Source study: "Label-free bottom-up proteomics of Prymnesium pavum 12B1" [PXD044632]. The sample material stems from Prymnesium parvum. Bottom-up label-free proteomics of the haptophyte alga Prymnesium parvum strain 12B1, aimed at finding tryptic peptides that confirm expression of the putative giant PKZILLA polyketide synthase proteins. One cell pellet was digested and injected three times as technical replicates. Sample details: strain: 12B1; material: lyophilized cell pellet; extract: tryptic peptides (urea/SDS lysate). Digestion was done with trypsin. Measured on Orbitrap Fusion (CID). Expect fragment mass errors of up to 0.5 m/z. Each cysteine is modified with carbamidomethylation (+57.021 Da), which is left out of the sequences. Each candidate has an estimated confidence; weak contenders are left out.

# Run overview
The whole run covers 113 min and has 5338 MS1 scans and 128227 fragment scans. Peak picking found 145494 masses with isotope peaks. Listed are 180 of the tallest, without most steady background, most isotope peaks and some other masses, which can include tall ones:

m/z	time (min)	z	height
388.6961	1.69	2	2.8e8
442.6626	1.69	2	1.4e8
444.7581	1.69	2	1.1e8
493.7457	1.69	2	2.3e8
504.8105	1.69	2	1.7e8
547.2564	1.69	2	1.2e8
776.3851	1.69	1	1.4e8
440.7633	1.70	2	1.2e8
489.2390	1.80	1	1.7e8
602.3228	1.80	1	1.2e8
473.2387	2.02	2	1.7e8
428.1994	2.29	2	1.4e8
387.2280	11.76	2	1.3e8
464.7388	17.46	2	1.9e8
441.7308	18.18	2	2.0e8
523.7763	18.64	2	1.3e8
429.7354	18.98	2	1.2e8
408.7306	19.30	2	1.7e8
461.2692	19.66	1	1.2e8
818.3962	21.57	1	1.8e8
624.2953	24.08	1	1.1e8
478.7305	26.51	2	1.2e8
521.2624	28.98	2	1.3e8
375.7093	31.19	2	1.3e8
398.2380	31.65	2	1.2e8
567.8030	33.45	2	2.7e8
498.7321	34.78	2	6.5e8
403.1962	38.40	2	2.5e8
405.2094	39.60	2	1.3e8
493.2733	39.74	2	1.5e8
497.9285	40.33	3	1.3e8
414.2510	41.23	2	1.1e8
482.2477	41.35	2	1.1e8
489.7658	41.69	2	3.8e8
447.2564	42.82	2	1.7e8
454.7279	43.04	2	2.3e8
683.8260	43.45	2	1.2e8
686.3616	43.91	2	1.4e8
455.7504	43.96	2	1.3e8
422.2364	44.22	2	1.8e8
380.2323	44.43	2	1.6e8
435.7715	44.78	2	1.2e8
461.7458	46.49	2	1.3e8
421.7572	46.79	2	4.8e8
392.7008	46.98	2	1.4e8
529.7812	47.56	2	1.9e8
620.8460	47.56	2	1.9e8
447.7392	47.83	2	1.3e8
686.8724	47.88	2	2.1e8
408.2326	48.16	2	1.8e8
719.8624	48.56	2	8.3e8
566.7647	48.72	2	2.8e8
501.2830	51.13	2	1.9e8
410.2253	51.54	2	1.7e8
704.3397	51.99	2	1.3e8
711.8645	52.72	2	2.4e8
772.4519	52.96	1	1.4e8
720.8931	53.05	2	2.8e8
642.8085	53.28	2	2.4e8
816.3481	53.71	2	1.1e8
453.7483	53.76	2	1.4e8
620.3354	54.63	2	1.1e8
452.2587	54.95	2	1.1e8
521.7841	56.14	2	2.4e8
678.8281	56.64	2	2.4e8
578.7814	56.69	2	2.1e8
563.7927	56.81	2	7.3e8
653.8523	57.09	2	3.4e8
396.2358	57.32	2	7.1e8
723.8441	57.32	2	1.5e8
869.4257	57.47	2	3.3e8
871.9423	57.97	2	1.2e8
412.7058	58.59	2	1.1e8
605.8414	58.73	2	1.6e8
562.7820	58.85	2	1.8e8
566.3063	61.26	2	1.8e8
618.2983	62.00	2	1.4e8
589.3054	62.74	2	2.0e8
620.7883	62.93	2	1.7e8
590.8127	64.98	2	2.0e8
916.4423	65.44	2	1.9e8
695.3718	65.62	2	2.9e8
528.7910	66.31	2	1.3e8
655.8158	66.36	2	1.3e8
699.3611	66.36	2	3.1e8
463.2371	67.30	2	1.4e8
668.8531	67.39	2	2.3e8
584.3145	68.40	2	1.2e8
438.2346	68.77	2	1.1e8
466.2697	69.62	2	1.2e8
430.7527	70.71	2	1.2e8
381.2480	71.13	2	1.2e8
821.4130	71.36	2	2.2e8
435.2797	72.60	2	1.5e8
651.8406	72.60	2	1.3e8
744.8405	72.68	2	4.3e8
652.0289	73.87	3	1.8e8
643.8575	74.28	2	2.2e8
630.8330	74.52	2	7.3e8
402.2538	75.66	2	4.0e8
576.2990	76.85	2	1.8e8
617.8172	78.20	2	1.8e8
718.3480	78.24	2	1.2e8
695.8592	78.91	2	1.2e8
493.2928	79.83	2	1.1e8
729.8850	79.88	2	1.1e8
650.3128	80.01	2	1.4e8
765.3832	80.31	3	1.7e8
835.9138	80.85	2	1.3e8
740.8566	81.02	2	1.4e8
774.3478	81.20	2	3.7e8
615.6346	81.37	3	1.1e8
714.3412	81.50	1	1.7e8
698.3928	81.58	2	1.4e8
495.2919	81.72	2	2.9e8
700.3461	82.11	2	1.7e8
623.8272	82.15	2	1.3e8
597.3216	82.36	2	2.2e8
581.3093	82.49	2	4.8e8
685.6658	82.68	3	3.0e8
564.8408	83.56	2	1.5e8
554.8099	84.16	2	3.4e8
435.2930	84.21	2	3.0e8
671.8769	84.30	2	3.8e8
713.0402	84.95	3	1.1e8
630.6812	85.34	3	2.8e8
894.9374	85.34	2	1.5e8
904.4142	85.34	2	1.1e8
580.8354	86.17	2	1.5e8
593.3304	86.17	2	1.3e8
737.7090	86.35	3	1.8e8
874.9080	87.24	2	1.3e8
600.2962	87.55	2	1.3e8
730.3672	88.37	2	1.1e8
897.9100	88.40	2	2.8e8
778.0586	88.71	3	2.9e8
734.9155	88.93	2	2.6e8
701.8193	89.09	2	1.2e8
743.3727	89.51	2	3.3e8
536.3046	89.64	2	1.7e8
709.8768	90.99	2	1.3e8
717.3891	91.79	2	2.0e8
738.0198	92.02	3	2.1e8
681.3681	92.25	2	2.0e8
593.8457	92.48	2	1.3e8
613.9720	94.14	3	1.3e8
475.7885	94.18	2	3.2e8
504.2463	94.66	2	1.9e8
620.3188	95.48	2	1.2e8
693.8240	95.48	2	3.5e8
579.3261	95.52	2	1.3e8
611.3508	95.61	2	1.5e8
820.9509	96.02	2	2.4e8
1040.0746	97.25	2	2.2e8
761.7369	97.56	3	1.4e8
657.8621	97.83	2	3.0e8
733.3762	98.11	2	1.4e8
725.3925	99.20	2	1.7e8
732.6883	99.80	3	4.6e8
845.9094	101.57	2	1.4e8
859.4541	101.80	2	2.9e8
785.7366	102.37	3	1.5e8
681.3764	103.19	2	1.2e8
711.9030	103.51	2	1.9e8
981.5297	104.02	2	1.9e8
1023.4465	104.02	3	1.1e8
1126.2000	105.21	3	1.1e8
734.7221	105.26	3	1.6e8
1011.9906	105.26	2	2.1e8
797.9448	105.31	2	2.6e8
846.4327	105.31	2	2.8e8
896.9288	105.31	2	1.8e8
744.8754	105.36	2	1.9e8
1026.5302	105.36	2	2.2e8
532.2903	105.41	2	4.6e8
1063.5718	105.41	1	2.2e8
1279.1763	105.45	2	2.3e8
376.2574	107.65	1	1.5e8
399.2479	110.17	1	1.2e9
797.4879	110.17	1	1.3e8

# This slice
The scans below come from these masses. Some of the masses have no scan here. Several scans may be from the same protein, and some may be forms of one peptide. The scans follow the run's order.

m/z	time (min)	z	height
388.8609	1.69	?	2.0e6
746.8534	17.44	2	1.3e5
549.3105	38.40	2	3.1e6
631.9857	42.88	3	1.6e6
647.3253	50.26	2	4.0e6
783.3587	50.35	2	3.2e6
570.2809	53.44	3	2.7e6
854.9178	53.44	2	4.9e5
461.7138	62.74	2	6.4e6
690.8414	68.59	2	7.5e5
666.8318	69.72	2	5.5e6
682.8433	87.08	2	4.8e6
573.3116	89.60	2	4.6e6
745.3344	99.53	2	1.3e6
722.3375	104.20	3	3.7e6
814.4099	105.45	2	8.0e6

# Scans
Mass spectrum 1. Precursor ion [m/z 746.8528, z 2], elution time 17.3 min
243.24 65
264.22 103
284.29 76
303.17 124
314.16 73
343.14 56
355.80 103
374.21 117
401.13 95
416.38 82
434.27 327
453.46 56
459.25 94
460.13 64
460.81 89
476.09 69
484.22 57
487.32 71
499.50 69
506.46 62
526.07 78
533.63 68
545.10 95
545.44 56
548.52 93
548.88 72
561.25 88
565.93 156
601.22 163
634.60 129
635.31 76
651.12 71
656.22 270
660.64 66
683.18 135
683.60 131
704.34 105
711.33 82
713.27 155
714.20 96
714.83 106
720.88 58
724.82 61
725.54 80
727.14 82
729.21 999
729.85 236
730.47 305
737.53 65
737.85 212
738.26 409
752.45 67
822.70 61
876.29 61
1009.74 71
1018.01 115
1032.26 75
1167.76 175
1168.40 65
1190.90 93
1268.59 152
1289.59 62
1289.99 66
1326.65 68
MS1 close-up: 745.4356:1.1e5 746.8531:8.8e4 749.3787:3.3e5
Fragment annotation:
303.17,y3 +VGK
374.21,y4 +A
487.32,y5 +L
1167.76,y13
1268.59,y14 +T
484.22,b5
1289.59,b14
727.14,b8-H2O
738.26,precursor-H2O^2
Putative peptide: SHTGTGGM(+15.99)SSSLAVGK (99%)
From: Uncharacterized protein (AB1Y20_007605, A0AB34IVV2)

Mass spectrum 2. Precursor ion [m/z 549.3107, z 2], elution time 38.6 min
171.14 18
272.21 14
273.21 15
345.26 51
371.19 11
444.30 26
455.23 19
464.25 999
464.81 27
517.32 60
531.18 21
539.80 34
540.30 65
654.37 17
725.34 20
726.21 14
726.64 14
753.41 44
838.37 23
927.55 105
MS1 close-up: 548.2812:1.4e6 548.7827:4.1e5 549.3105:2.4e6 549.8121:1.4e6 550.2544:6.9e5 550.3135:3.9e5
Fragment annotation:
345.26,y3 +PTK
444.30,y4 +V
927.55,y9
464.25,y9^2
171.14,b2 +AV
654.37,b7
753.41,b8 +V
725.34,a8
540.30,precursor-H2O^2
Putative peptide: AVPEGTVVPTK (90%)
From: Nicotinamide phosphoribosyltransferase (AB1Y20_012636, A0AB34IL64)

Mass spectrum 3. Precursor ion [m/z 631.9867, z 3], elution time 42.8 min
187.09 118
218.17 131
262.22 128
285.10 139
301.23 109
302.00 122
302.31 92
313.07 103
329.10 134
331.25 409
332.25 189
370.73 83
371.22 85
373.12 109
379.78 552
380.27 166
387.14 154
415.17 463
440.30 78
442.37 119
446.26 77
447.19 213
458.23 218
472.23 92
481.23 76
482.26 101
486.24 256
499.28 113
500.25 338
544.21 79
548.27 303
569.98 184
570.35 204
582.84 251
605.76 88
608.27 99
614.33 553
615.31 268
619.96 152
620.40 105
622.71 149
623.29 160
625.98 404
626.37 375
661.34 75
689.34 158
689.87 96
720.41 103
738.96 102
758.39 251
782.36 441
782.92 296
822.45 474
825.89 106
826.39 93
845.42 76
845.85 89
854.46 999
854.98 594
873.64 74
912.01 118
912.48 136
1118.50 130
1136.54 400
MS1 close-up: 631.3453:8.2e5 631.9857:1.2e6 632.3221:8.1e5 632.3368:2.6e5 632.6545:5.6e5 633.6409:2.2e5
Fragment annotation:
332.25,y3 +KGK
548.27,y5 +TD
661.34,y6 +I
758.39,y7 +P
379.78,y7^2
873.64,y8 +D
582.84,y10^2 +YK
689.34,y12^2 +NV
738.96,y13^2 +V
782.92,y14^2 +S
825.89,y15^2 +S
854.46,y16^2 +G
912.01,y17^2 +D
187.09,b2 +AD
1136.54,b11
845.42,y16-H2O^2
313.07,b4-H2O
499.28,b6-H2O
1118.50,b11-H2O
331.25,b4 or y6^2
447.19,y4 or b9^2
608.27,b12-H2O^2 or y17^3
625.98,precursor-H2O^3
Putative peptide: ADGSSVNVYKDPITDKGK (99%)
From: Nicotinamide phosphoribosyltransferase (AB1Y20_012636, A0AB34IL64)

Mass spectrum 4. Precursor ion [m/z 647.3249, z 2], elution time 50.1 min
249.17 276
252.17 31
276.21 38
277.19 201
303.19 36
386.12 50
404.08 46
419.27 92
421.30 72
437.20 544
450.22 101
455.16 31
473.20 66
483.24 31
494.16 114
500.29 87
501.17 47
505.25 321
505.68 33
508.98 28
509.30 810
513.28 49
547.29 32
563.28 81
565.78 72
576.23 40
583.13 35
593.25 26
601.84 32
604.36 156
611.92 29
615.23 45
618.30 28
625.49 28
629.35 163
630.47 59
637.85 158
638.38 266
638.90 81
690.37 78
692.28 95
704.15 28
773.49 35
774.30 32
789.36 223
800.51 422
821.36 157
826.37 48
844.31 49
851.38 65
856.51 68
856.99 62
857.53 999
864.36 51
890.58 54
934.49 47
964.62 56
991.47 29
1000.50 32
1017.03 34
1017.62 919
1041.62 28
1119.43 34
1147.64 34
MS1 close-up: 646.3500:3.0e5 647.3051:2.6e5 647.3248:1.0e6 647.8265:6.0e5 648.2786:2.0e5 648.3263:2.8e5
Fragment annotation:
276.21,y2 +EK
505.25,y4 +TQ
604.36,y5 +V
800.51,y7 +PV
857.53,y8 +G
1017.62,y9 +C
509.30,y9^2
565.78,y10^2 +L
277.19,b2 +YL
437.20,b3 +C
494.16,b4 +G
690.37,b6 +PV
789.36,b7 +V
890.58,b8 +T
1147.64,b10 +QE
500.29,y9-H2O^2
419.27,b3-H2O
249.17,a2
563.28,a5
638.38,precursor-H2O^2
Putative peptide: YLCGPVVTQEK (99%)
From: Nicotinamide phosphoribosyltransferase (AB1Y20_012636, A0AB34IL64)

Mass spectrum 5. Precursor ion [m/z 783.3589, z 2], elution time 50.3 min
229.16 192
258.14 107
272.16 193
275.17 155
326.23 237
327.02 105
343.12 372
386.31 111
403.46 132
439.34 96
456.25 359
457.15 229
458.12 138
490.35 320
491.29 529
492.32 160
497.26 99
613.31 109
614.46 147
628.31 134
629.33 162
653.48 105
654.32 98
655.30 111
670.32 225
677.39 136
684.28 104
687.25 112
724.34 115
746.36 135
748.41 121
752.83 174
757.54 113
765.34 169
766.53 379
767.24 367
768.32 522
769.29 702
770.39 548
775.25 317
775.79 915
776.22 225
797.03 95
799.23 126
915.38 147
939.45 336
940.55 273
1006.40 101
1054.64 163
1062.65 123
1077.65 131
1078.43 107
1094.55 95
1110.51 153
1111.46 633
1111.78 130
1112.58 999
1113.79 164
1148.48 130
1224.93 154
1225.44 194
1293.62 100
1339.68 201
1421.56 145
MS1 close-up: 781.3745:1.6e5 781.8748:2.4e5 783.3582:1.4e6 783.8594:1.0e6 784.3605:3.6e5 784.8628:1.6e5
Fragment annotation:
275.17,y2 +QK
490.35,y4 +SQ
653.48,y5 +Y
768.32,y6 +D
1110.51,y10
229.16,b2 +NN
343.12,b3 +N
456.25,b4 +L
628.31,b6 +GD
258.14,y2-NH3
386.31,y3-NH3
326.23,b3-NH3
775.25,precursor-NH3^2
Putative peptide: NNNLGDGIDYSQQK (99%)
From: Uncharacterized protein (AB1Y20_007605, A0AB34IVV2)

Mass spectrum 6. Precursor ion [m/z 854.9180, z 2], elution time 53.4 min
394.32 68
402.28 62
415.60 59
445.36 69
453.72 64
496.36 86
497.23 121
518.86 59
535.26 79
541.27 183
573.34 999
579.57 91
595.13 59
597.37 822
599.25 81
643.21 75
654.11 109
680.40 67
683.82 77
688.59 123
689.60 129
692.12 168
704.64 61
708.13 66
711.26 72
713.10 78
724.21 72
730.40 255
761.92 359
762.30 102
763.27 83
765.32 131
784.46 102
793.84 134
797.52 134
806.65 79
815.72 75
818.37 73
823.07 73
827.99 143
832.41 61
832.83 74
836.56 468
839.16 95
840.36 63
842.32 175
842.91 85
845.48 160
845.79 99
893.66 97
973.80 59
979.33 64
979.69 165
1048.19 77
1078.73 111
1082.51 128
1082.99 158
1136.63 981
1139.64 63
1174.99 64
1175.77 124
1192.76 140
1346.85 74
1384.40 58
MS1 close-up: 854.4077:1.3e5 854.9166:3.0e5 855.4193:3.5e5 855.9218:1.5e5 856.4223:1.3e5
Relative to scan 3, the neutral mass is about 185.12 Da lighter. Shared peaks include that scan's b11. Moved by the same mass, divided by the ion's charge: that scan's y7 to 573.34 (y5 here), y8 to 688.59 (y6 here), y16^2 to 761.92 (y14^2 here).
Fragment annotation:
573.34,y5
688.59,y6 +D
979.69,y8 +YK
1078.73,y9 +V
1192.76,y10 +N
761.92,y14^2
730.40,b8
893.66,b9 +Y
1136.63,b11 +KD
1346.85,b13 +PI
1175.77,y10-NH3
Putative peptide: ADGSSVNVYKDPITDK (99%)
From: Nicotinamide phosphoribosyltransferase (AB1Y20_012636, A0AB34IL64)

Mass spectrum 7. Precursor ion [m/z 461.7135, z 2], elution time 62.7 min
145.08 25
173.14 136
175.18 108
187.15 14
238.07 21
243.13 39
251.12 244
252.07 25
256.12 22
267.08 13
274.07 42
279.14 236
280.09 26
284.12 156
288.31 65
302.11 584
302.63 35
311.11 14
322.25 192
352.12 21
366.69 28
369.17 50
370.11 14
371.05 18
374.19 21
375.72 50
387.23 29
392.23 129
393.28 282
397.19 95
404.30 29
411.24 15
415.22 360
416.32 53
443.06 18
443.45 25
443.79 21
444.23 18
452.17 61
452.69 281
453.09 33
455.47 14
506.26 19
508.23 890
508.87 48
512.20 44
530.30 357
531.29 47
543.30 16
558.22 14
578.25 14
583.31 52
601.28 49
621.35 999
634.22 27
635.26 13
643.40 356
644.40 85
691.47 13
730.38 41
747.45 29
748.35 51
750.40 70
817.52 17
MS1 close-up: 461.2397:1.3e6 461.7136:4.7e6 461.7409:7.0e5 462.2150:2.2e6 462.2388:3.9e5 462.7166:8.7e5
Fragment annotation:
175.18,y1 +R
322.25,y2 +F
393.28,y3 +A
508.23,y4 +D
621.35,y5 +L
750.40,y6 +E
375.72,y6^2
404.30,y7^2 +G
173.14,b2 +DG
302.11,b3 +E
415.22,b4 +L
530.30,b5 +D
601.28,b6 +A
748.35,b7 +F
284.12,b3-H2O
397.19,b4-H2O
512.20,b5-H2O
583.31,b6-H2O
730.38,b7-H2O
145.08,a2
274.07,a3
387.23,a4
452.69,precursor-H2O^2
416.32,b4 iso1
531.29,b5 iso1
Putative peptide: DGELDAFR (99%)
From: Nicotinamide phosphoribosyltransferase (AB1Y20_012636, A0AB34IL64)

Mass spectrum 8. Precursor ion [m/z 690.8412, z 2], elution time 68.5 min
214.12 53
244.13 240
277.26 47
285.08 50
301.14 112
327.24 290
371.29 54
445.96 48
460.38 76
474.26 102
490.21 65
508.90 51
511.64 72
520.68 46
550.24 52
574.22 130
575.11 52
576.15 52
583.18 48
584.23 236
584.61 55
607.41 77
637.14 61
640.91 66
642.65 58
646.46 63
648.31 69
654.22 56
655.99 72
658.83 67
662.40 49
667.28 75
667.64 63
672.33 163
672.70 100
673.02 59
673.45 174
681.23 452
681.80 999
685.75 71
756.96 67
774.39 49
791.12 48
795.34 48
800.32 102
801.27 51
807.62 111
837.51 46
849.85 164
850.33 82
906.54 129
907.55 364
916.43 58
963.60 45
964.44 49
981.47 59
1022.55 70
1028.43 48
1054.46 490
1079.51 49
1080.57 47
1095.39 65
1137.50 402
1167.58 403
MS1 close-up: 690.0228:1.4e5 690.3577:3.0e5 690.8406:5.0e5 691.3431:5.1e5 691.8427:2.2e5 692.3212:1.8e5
Fragment annotation:
244.13,y2 +PK
460.38,y4 +TD
574.22,y5 +N
673.45,y6 +V
907.55,y8 +SM(+15.99)
1054.46,y9 +F
1167.58,y10 +L
584.23,y10^2
214.12,b2 +NV
327.24,b3 +L
474.26,b4 +F
1022.55,b9
1137.50,b10 +D
681.80,precursor-H2O^2
575.11,y5 iso1
Putative peptide: NVLFSM(+15.99)VNTDPK (99%)
From: Nicotinamide phosphoribosyltransferase (AB1Y20_012636, A0AB34IL64)

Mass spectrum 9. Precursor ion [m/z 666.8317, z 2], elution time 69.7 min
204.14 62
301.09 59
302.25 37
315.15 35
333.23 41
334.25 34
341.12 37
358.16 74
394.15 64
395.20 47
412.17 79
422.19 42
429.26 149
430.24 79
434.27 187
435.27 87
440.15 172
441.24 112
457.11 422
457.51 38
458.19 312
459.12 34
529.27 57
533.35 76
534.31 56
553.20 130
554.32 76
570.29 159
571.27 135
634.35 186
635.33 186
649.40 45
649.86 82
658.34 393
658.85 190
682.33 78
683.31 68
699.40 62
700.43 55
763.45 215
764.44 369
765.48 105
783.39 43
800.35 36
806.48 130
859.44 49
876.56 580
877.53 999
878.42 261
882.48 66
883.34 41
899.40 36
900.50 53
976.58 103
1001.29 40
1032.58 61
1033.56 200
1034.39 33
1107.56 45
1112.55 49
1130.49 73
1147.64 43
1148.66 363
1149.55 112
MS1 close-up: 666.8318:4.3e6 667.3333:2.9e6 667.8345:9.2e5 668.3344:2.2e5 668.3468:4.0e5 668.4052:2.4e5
Fragment annotation:
204.14,y2 +GK
333.23,y3 +E
434.27,y4 +T
533.35,y5 +V
634.35,y6 +T
763.45,y7 +E
876.56,y8 +L
1032.58,y10 +GV
1147.64,y11 +D
301.09,b3 +NAD
358.16,b4 +G
457.11,b5 +V
570.29,b6 +L
699.40,b7 +E
800.35,b8 +T
899.40,b9 +V
315.15,y3-H2O
859.44,y8-NH3
1130.49,y11-NH3
341.12,b4-NH3
440.15,b5-NH3
553.20,b6-NH3
682.33,b7-NH3
783.39,b8-NH3
882.48,b9-NH3
1112.55,b11-NH3
429.26,a5
883.34,b9-NH3 iso1
Putative peptide: NADGVLETVTEGK (99%)
From: Nicotinamide phosphoribosyltransferase (AB1Y20_012636, A0AB34IL64)

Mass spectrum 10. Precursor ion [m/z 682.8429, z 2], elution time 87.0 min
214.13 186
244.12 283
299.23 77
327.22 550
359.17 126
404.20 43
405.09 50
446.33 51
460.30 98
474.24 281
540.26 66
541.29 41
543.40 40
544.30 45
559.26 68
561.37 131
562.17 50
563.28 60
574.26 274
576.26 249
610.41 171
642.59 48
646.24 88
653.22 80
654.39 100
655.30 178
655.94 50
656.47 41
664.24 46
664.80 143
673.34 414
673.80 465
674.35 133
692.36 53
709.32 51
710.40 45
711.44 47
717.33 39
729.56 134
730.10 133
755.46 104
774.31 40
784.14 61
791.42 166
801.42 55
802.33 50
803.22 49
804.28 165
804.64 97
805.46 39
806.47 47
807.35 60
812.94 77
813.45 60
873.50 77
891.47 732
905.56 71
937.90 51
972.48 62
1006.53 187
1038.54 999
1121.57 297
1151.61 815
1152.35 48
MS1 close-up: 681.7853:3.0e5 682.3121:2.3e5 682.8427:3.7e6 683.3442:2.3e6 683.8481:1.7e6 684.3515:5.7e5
Relative to scan 8, the neutral mass is about 16.00 Da lighter. The peaks in common include scan 8's b2, b3, b4, y2, y4, y5 and y6. Shifted by that mass: scan 8's b9 to 1006.53, b10 to 1121.57, y8 to 891.47, y9 to 1038.54, y10 to 1151.61.
Fragment annotation:
244.12,y2 +PK
359.17,y3 +D
460.30,y4 +T
574.26,y5 +N
673.34,y6 +V
804.28,y7 +M
891.47,y8 +S
1038.54,y9 +F
1151.61,y10 +L
576.26,y10^2
214.13,b2 +NV
327.22,b3 +L
474.24,b4 +F
561.37,b5 +S
692.36,b6 +M
791.42,b7 +V
905.56,b8 +N
1006.53,b9 +T
1121.57,b10 +D
655.30,y6-H2O
873.50,y8-H2O
543.40,b5-H2O
544.30,b5-NH3
774.31,b7-NH3
299.23,a3
673.80,precursor-H2O^2
562.17,b5 iso1
Putative peptide: NVLFSMVNTDPK (99%)
From: Nicotinamide phosphoribosyltransferase (AB1Y20_012636, A0AB34IL64)

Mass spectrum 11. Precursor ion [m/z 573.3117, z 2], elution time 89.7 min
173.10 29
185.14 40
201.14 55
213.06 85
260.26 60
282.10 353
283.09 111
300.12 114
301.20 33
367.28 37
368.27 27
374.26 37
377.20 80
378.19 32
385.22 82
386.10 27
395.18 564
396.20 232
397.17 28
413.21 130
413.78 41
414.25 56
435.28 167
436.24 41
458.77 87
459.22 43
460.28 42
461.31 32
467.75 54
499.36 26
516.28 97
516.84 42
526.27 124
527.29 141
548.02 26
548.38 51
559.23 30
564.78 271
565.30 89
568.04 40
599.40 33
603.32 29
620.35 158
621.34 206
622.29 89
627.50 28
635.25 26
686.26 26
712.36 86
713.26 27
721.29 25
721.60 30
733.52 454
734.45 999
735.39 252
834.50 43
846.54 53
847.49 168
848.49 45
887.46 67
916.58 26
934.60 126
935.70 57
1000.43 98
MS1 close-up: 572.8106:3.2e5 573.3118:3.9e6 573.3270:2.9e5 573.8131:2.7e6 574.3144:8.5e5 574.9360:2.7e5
Fragment annotation:
260.26,y2 +LK
460.28,y4 +TV
620.35,y5 +C
733.52,y6 +I
367.28,y6^2
846.54,y7 +I
516.28,y9^2 +PS
213.06,b2 +DP
300.12,b3 +S
413.21,b4 +I
526.27,b5 +I
686.26,b6 +C
603.32,y5-NH3
916.58,y8-NH3
282.10,b3-H2O
395.18,b4-H2O
185.14,a2
385.22,a4
565.30,precursor-NH3^2
Putative peptide: DPSIICTVLK (99%)
From: Uncharacterized protein (AB1Y20_007605, A0AB34IVV2)

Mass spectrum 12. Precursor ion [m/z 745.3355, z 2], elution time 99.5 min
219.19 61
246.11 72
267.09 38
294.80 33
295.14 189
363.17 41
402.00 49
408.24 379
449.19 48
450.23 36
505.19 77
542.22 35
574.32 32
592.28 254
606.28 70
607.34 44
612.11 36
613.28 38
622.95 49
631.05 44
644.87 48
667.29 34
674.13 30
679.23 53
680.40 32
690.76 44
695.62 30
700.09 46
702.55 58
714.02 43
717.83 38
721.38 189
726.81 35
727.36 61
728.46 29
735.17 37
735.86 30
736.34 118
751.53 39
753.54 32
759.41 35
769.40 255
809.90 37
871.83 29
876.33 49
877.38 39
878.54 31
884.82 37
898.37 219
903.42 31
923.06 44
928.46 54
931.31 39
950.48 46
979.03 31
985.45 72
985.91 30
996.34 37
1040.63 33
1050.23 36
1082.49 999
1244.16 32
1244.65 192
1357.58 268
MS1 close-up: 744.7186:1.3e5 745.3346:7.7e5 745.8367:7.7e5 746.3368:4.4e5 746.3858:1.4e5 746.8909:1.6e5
Fragment annotation:
246.11,y2 +LN
592.28,y5 +SCV
721.38,y6 +E
1082.49,y9 +PTY
295.14,b2 +YM
408.24,b3 +I
606.28,b5 +PT
769.40,b6 +Y
898.37,b7 +E
1244.65,b10 +SCV
1357.58,b11 +L
574.32,y5-H2O
267.09,a2
736.34,precursor-H2O^2
Putative peptide: YMIPTYESCVLN (99%)
From: Uncharacterized protein (AB1Y20_007605, A0AB34IVV2)

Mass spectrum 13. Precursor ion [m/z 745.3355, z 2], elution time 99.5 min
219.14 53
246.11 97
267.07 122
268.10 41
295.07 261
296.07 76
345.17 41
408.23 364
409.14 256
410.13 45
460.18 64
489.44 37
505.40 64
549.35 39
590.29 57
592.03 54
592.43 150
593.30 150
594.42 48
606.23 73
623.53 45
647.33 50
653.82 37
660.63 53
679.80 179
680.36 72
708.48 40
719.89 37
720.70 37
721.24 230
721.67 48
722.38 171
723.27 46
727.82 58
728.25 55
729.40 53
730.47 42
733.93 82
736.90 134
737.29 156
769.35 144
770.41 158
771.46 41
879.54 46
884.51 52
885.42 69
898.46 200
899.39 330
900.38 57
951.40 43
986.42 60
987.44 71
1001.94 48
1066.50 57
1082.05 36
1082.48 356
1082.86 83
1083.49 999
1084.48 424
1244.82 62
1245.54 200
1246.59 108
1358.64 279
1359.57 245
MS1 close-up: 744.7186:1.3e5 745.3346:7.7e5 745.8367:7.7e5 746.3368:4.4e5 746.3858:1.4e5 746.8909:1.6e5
Same precursor as scan 12 and at about the same time. Shared peaks include scan 12's b3, b5, b6, b7, y2, y5, y6 and y9.
Fragment annotation:
246.11,y2 +LN
345.17,y3 +V
592.43,y5 +SC
721.24,y6 +E
884.51,y7 +Y
1082.48,y9 +PT
295.07,b2 +YM
408.23,b3 +I
606.23,b5 +PT
769.35,b6 +Y
898.46,b7 +E
267.07,a2
737.29,precursor-NH3^2
Putative peptide: YMIPTYESCVLN (98%)
From: Uncharacterized protein (AB1Y20_007605, A0AB34IVV2)

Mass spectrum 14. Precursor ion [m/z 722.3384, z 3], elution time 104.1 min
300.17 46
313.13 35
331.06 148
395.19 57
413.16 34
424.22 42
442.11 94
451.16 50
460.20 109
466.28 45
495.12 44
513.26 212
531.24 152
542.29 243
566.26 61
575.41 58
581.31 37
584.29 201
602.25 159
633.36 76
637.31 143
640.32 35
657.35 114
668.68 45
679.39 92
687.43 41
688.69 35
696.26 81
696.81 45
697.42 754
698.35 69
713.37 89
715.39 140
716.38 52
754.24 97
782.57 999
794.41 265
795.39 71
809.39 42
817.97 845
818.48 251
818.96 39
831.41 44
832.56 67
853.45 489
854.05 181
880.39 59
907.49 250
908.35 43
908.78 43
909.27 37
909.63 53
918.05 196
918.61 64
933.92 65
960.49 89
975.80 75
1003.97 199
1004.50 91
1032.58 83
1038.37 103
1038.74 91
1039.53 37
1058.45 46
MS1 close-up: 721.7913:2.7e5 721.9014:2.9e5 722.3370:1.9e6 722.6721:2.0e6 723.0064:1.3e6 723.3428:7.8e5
Fragment annotation:
395.19,y3 +GYR
542.29,y4 +F
657.35,y5 +D
794.41,y6 +H
907.49,y7 +L
633.36,y10^2 +NLM
697.42,y12^2 +GA
782.57,y14^2 +LG
817.97,y15^2 +A
853.45,y16^2 +A
918.05,y17^2 +E
1003.97,y19^2 +GD
1032.58,y20^2 +G
331.06,b4
460.20,b5 +E
531.24,b6 +A
602.25,b7 +A
715.39,b8 +L
640.32,y5-NH3
313.13,b4-H2O
513.26,b6-H2O
584.29,b7-H2O
716.38,b8 iso1
795.39,y6 iso1
908.35,y7 iso1
Putative peptide: TGGDEAALGGANLMLHDFGYR (99%)
From: Nicotinamide phosphoribosyltransferase (AB1Y20_012636, A0AB34IL64)

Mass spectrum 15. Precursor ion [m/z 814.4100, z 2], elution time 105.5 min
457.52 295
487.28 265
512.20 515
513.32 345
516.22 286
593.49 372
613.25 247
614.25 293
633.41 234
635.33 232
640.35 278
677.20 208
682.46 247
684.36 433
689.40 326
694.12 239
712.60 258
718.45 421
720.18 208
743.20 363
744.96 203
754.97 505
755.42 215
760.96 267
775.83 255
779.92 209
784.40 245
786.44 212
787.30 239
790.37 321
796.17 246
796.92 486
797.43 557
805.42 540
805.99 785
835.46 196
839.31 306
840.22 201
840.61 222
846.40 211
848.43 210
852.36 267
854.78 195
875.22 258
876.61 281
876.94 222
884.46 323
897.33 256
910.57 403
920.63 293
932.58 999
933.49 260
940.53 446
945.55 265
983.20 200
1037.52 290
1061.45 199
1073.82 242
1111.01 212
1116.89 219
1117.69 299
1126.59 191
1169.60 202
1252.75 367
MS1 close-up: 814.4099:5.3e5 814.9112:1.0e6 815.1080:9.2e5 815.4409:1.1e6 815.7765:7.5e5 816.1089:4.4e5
Fragment annotation:
512.20,y4
613.25,y5 +T
684.36,y6 +A
797.43,y7 +L
910.57,y8 +I
1252.75,y11 +DNI
718.45,b6
805.42,precursor-H2O^2
Putative peptide: (+42.01)-SVFDNIILATDSYK (90%)
From: Nicotinamide phosphoribosyltransferase (AB1Y20_012636, A0AB34IL64)

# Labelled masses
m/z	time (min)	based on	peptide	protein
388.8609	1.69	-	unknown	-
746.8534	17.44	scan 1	SHTGTGGM(+15.99)SSSLAVGK	Uncharacterized protein (A0AB34IVV2)
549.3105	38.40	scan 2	AVPEGTVVPTK	Nicotinamide phosphoribosyltransferase (A0AB34IL64)
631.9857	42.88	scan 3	ADGSSVNVYKDPITDKGK	Nicotinamide phosphoribosyltransferase (A0AB34IL64)
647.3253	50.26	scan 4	YLCGPVVTQEK	Nicotinamide phosphoribosyltransferase (A0AB34IL64)
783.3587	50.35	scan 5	NNNLGDGIDYSQQK	Uncharacterized protein (A0AB34IVV2)
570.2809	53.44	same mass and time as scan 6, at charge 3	ADGSSVNVYKDPITDK	Nicotinamide phosphoribosyltransferase (A0AB34IL64)
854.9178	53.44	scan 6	ADGSSVNVYKDPITDK	Nicotinamide phosphoribosyltransferase (A0AB34IL64)
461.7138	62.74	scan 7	DGELDAFR	Nicotinamide phosphoribosyltransferase (A0AB34IL64)
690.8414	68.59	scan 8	NVLFSM(+15.99)VNTDPK	Nicotinamide phosphoribosyltransferase (A0AB34IL64)
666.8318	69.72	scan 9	NADGVLETVTEGK	Nicotinamide phosphoribosyltransferase (A0AB34IL64)
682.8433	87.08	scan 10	NVLFSMVNTDPK	Nicotinamide phosphoribosyltransferase (A0AB34IL64)
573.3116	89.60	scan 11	DPSIICTVLK	Uncharacterized protein (A0AB34IVV2)
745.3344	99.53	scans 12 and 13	YMIPTYESCVLN	Uncharacterized protein (A0AB34IVV2)
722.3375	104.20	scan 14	TGGDEAALGGANLMLHDFGYR	Nicotinamide phosphoribosyltransferase (A0AB34IL64)
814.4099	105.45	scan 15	(+42.01)-SVFDNIILATDSYK	Nicotinamide phosphoribosyltransferase (A0AB34IL64)

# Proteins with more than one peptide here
- Scans 1, 5, 11, 12 and 13: 4 peptides of Uncharacterized protein (AB1Y20_007605, A0AB34IVV2). These scans cover residues 86-101, 215-224, 258-271 and 300-311 of its 311 residues.
- Scans 2, 3, 4, 6, 7, 8, 9, 10, 14 and 15: 9 peptides of Nicotinamide phosphoribosyltransferase (AB1Y20_012636, A0AB34IL64). These scans cover residues 2-15, 55-65, 104-126, 165-185, 255-262, 406-423 and 435-447 of its 479 residues.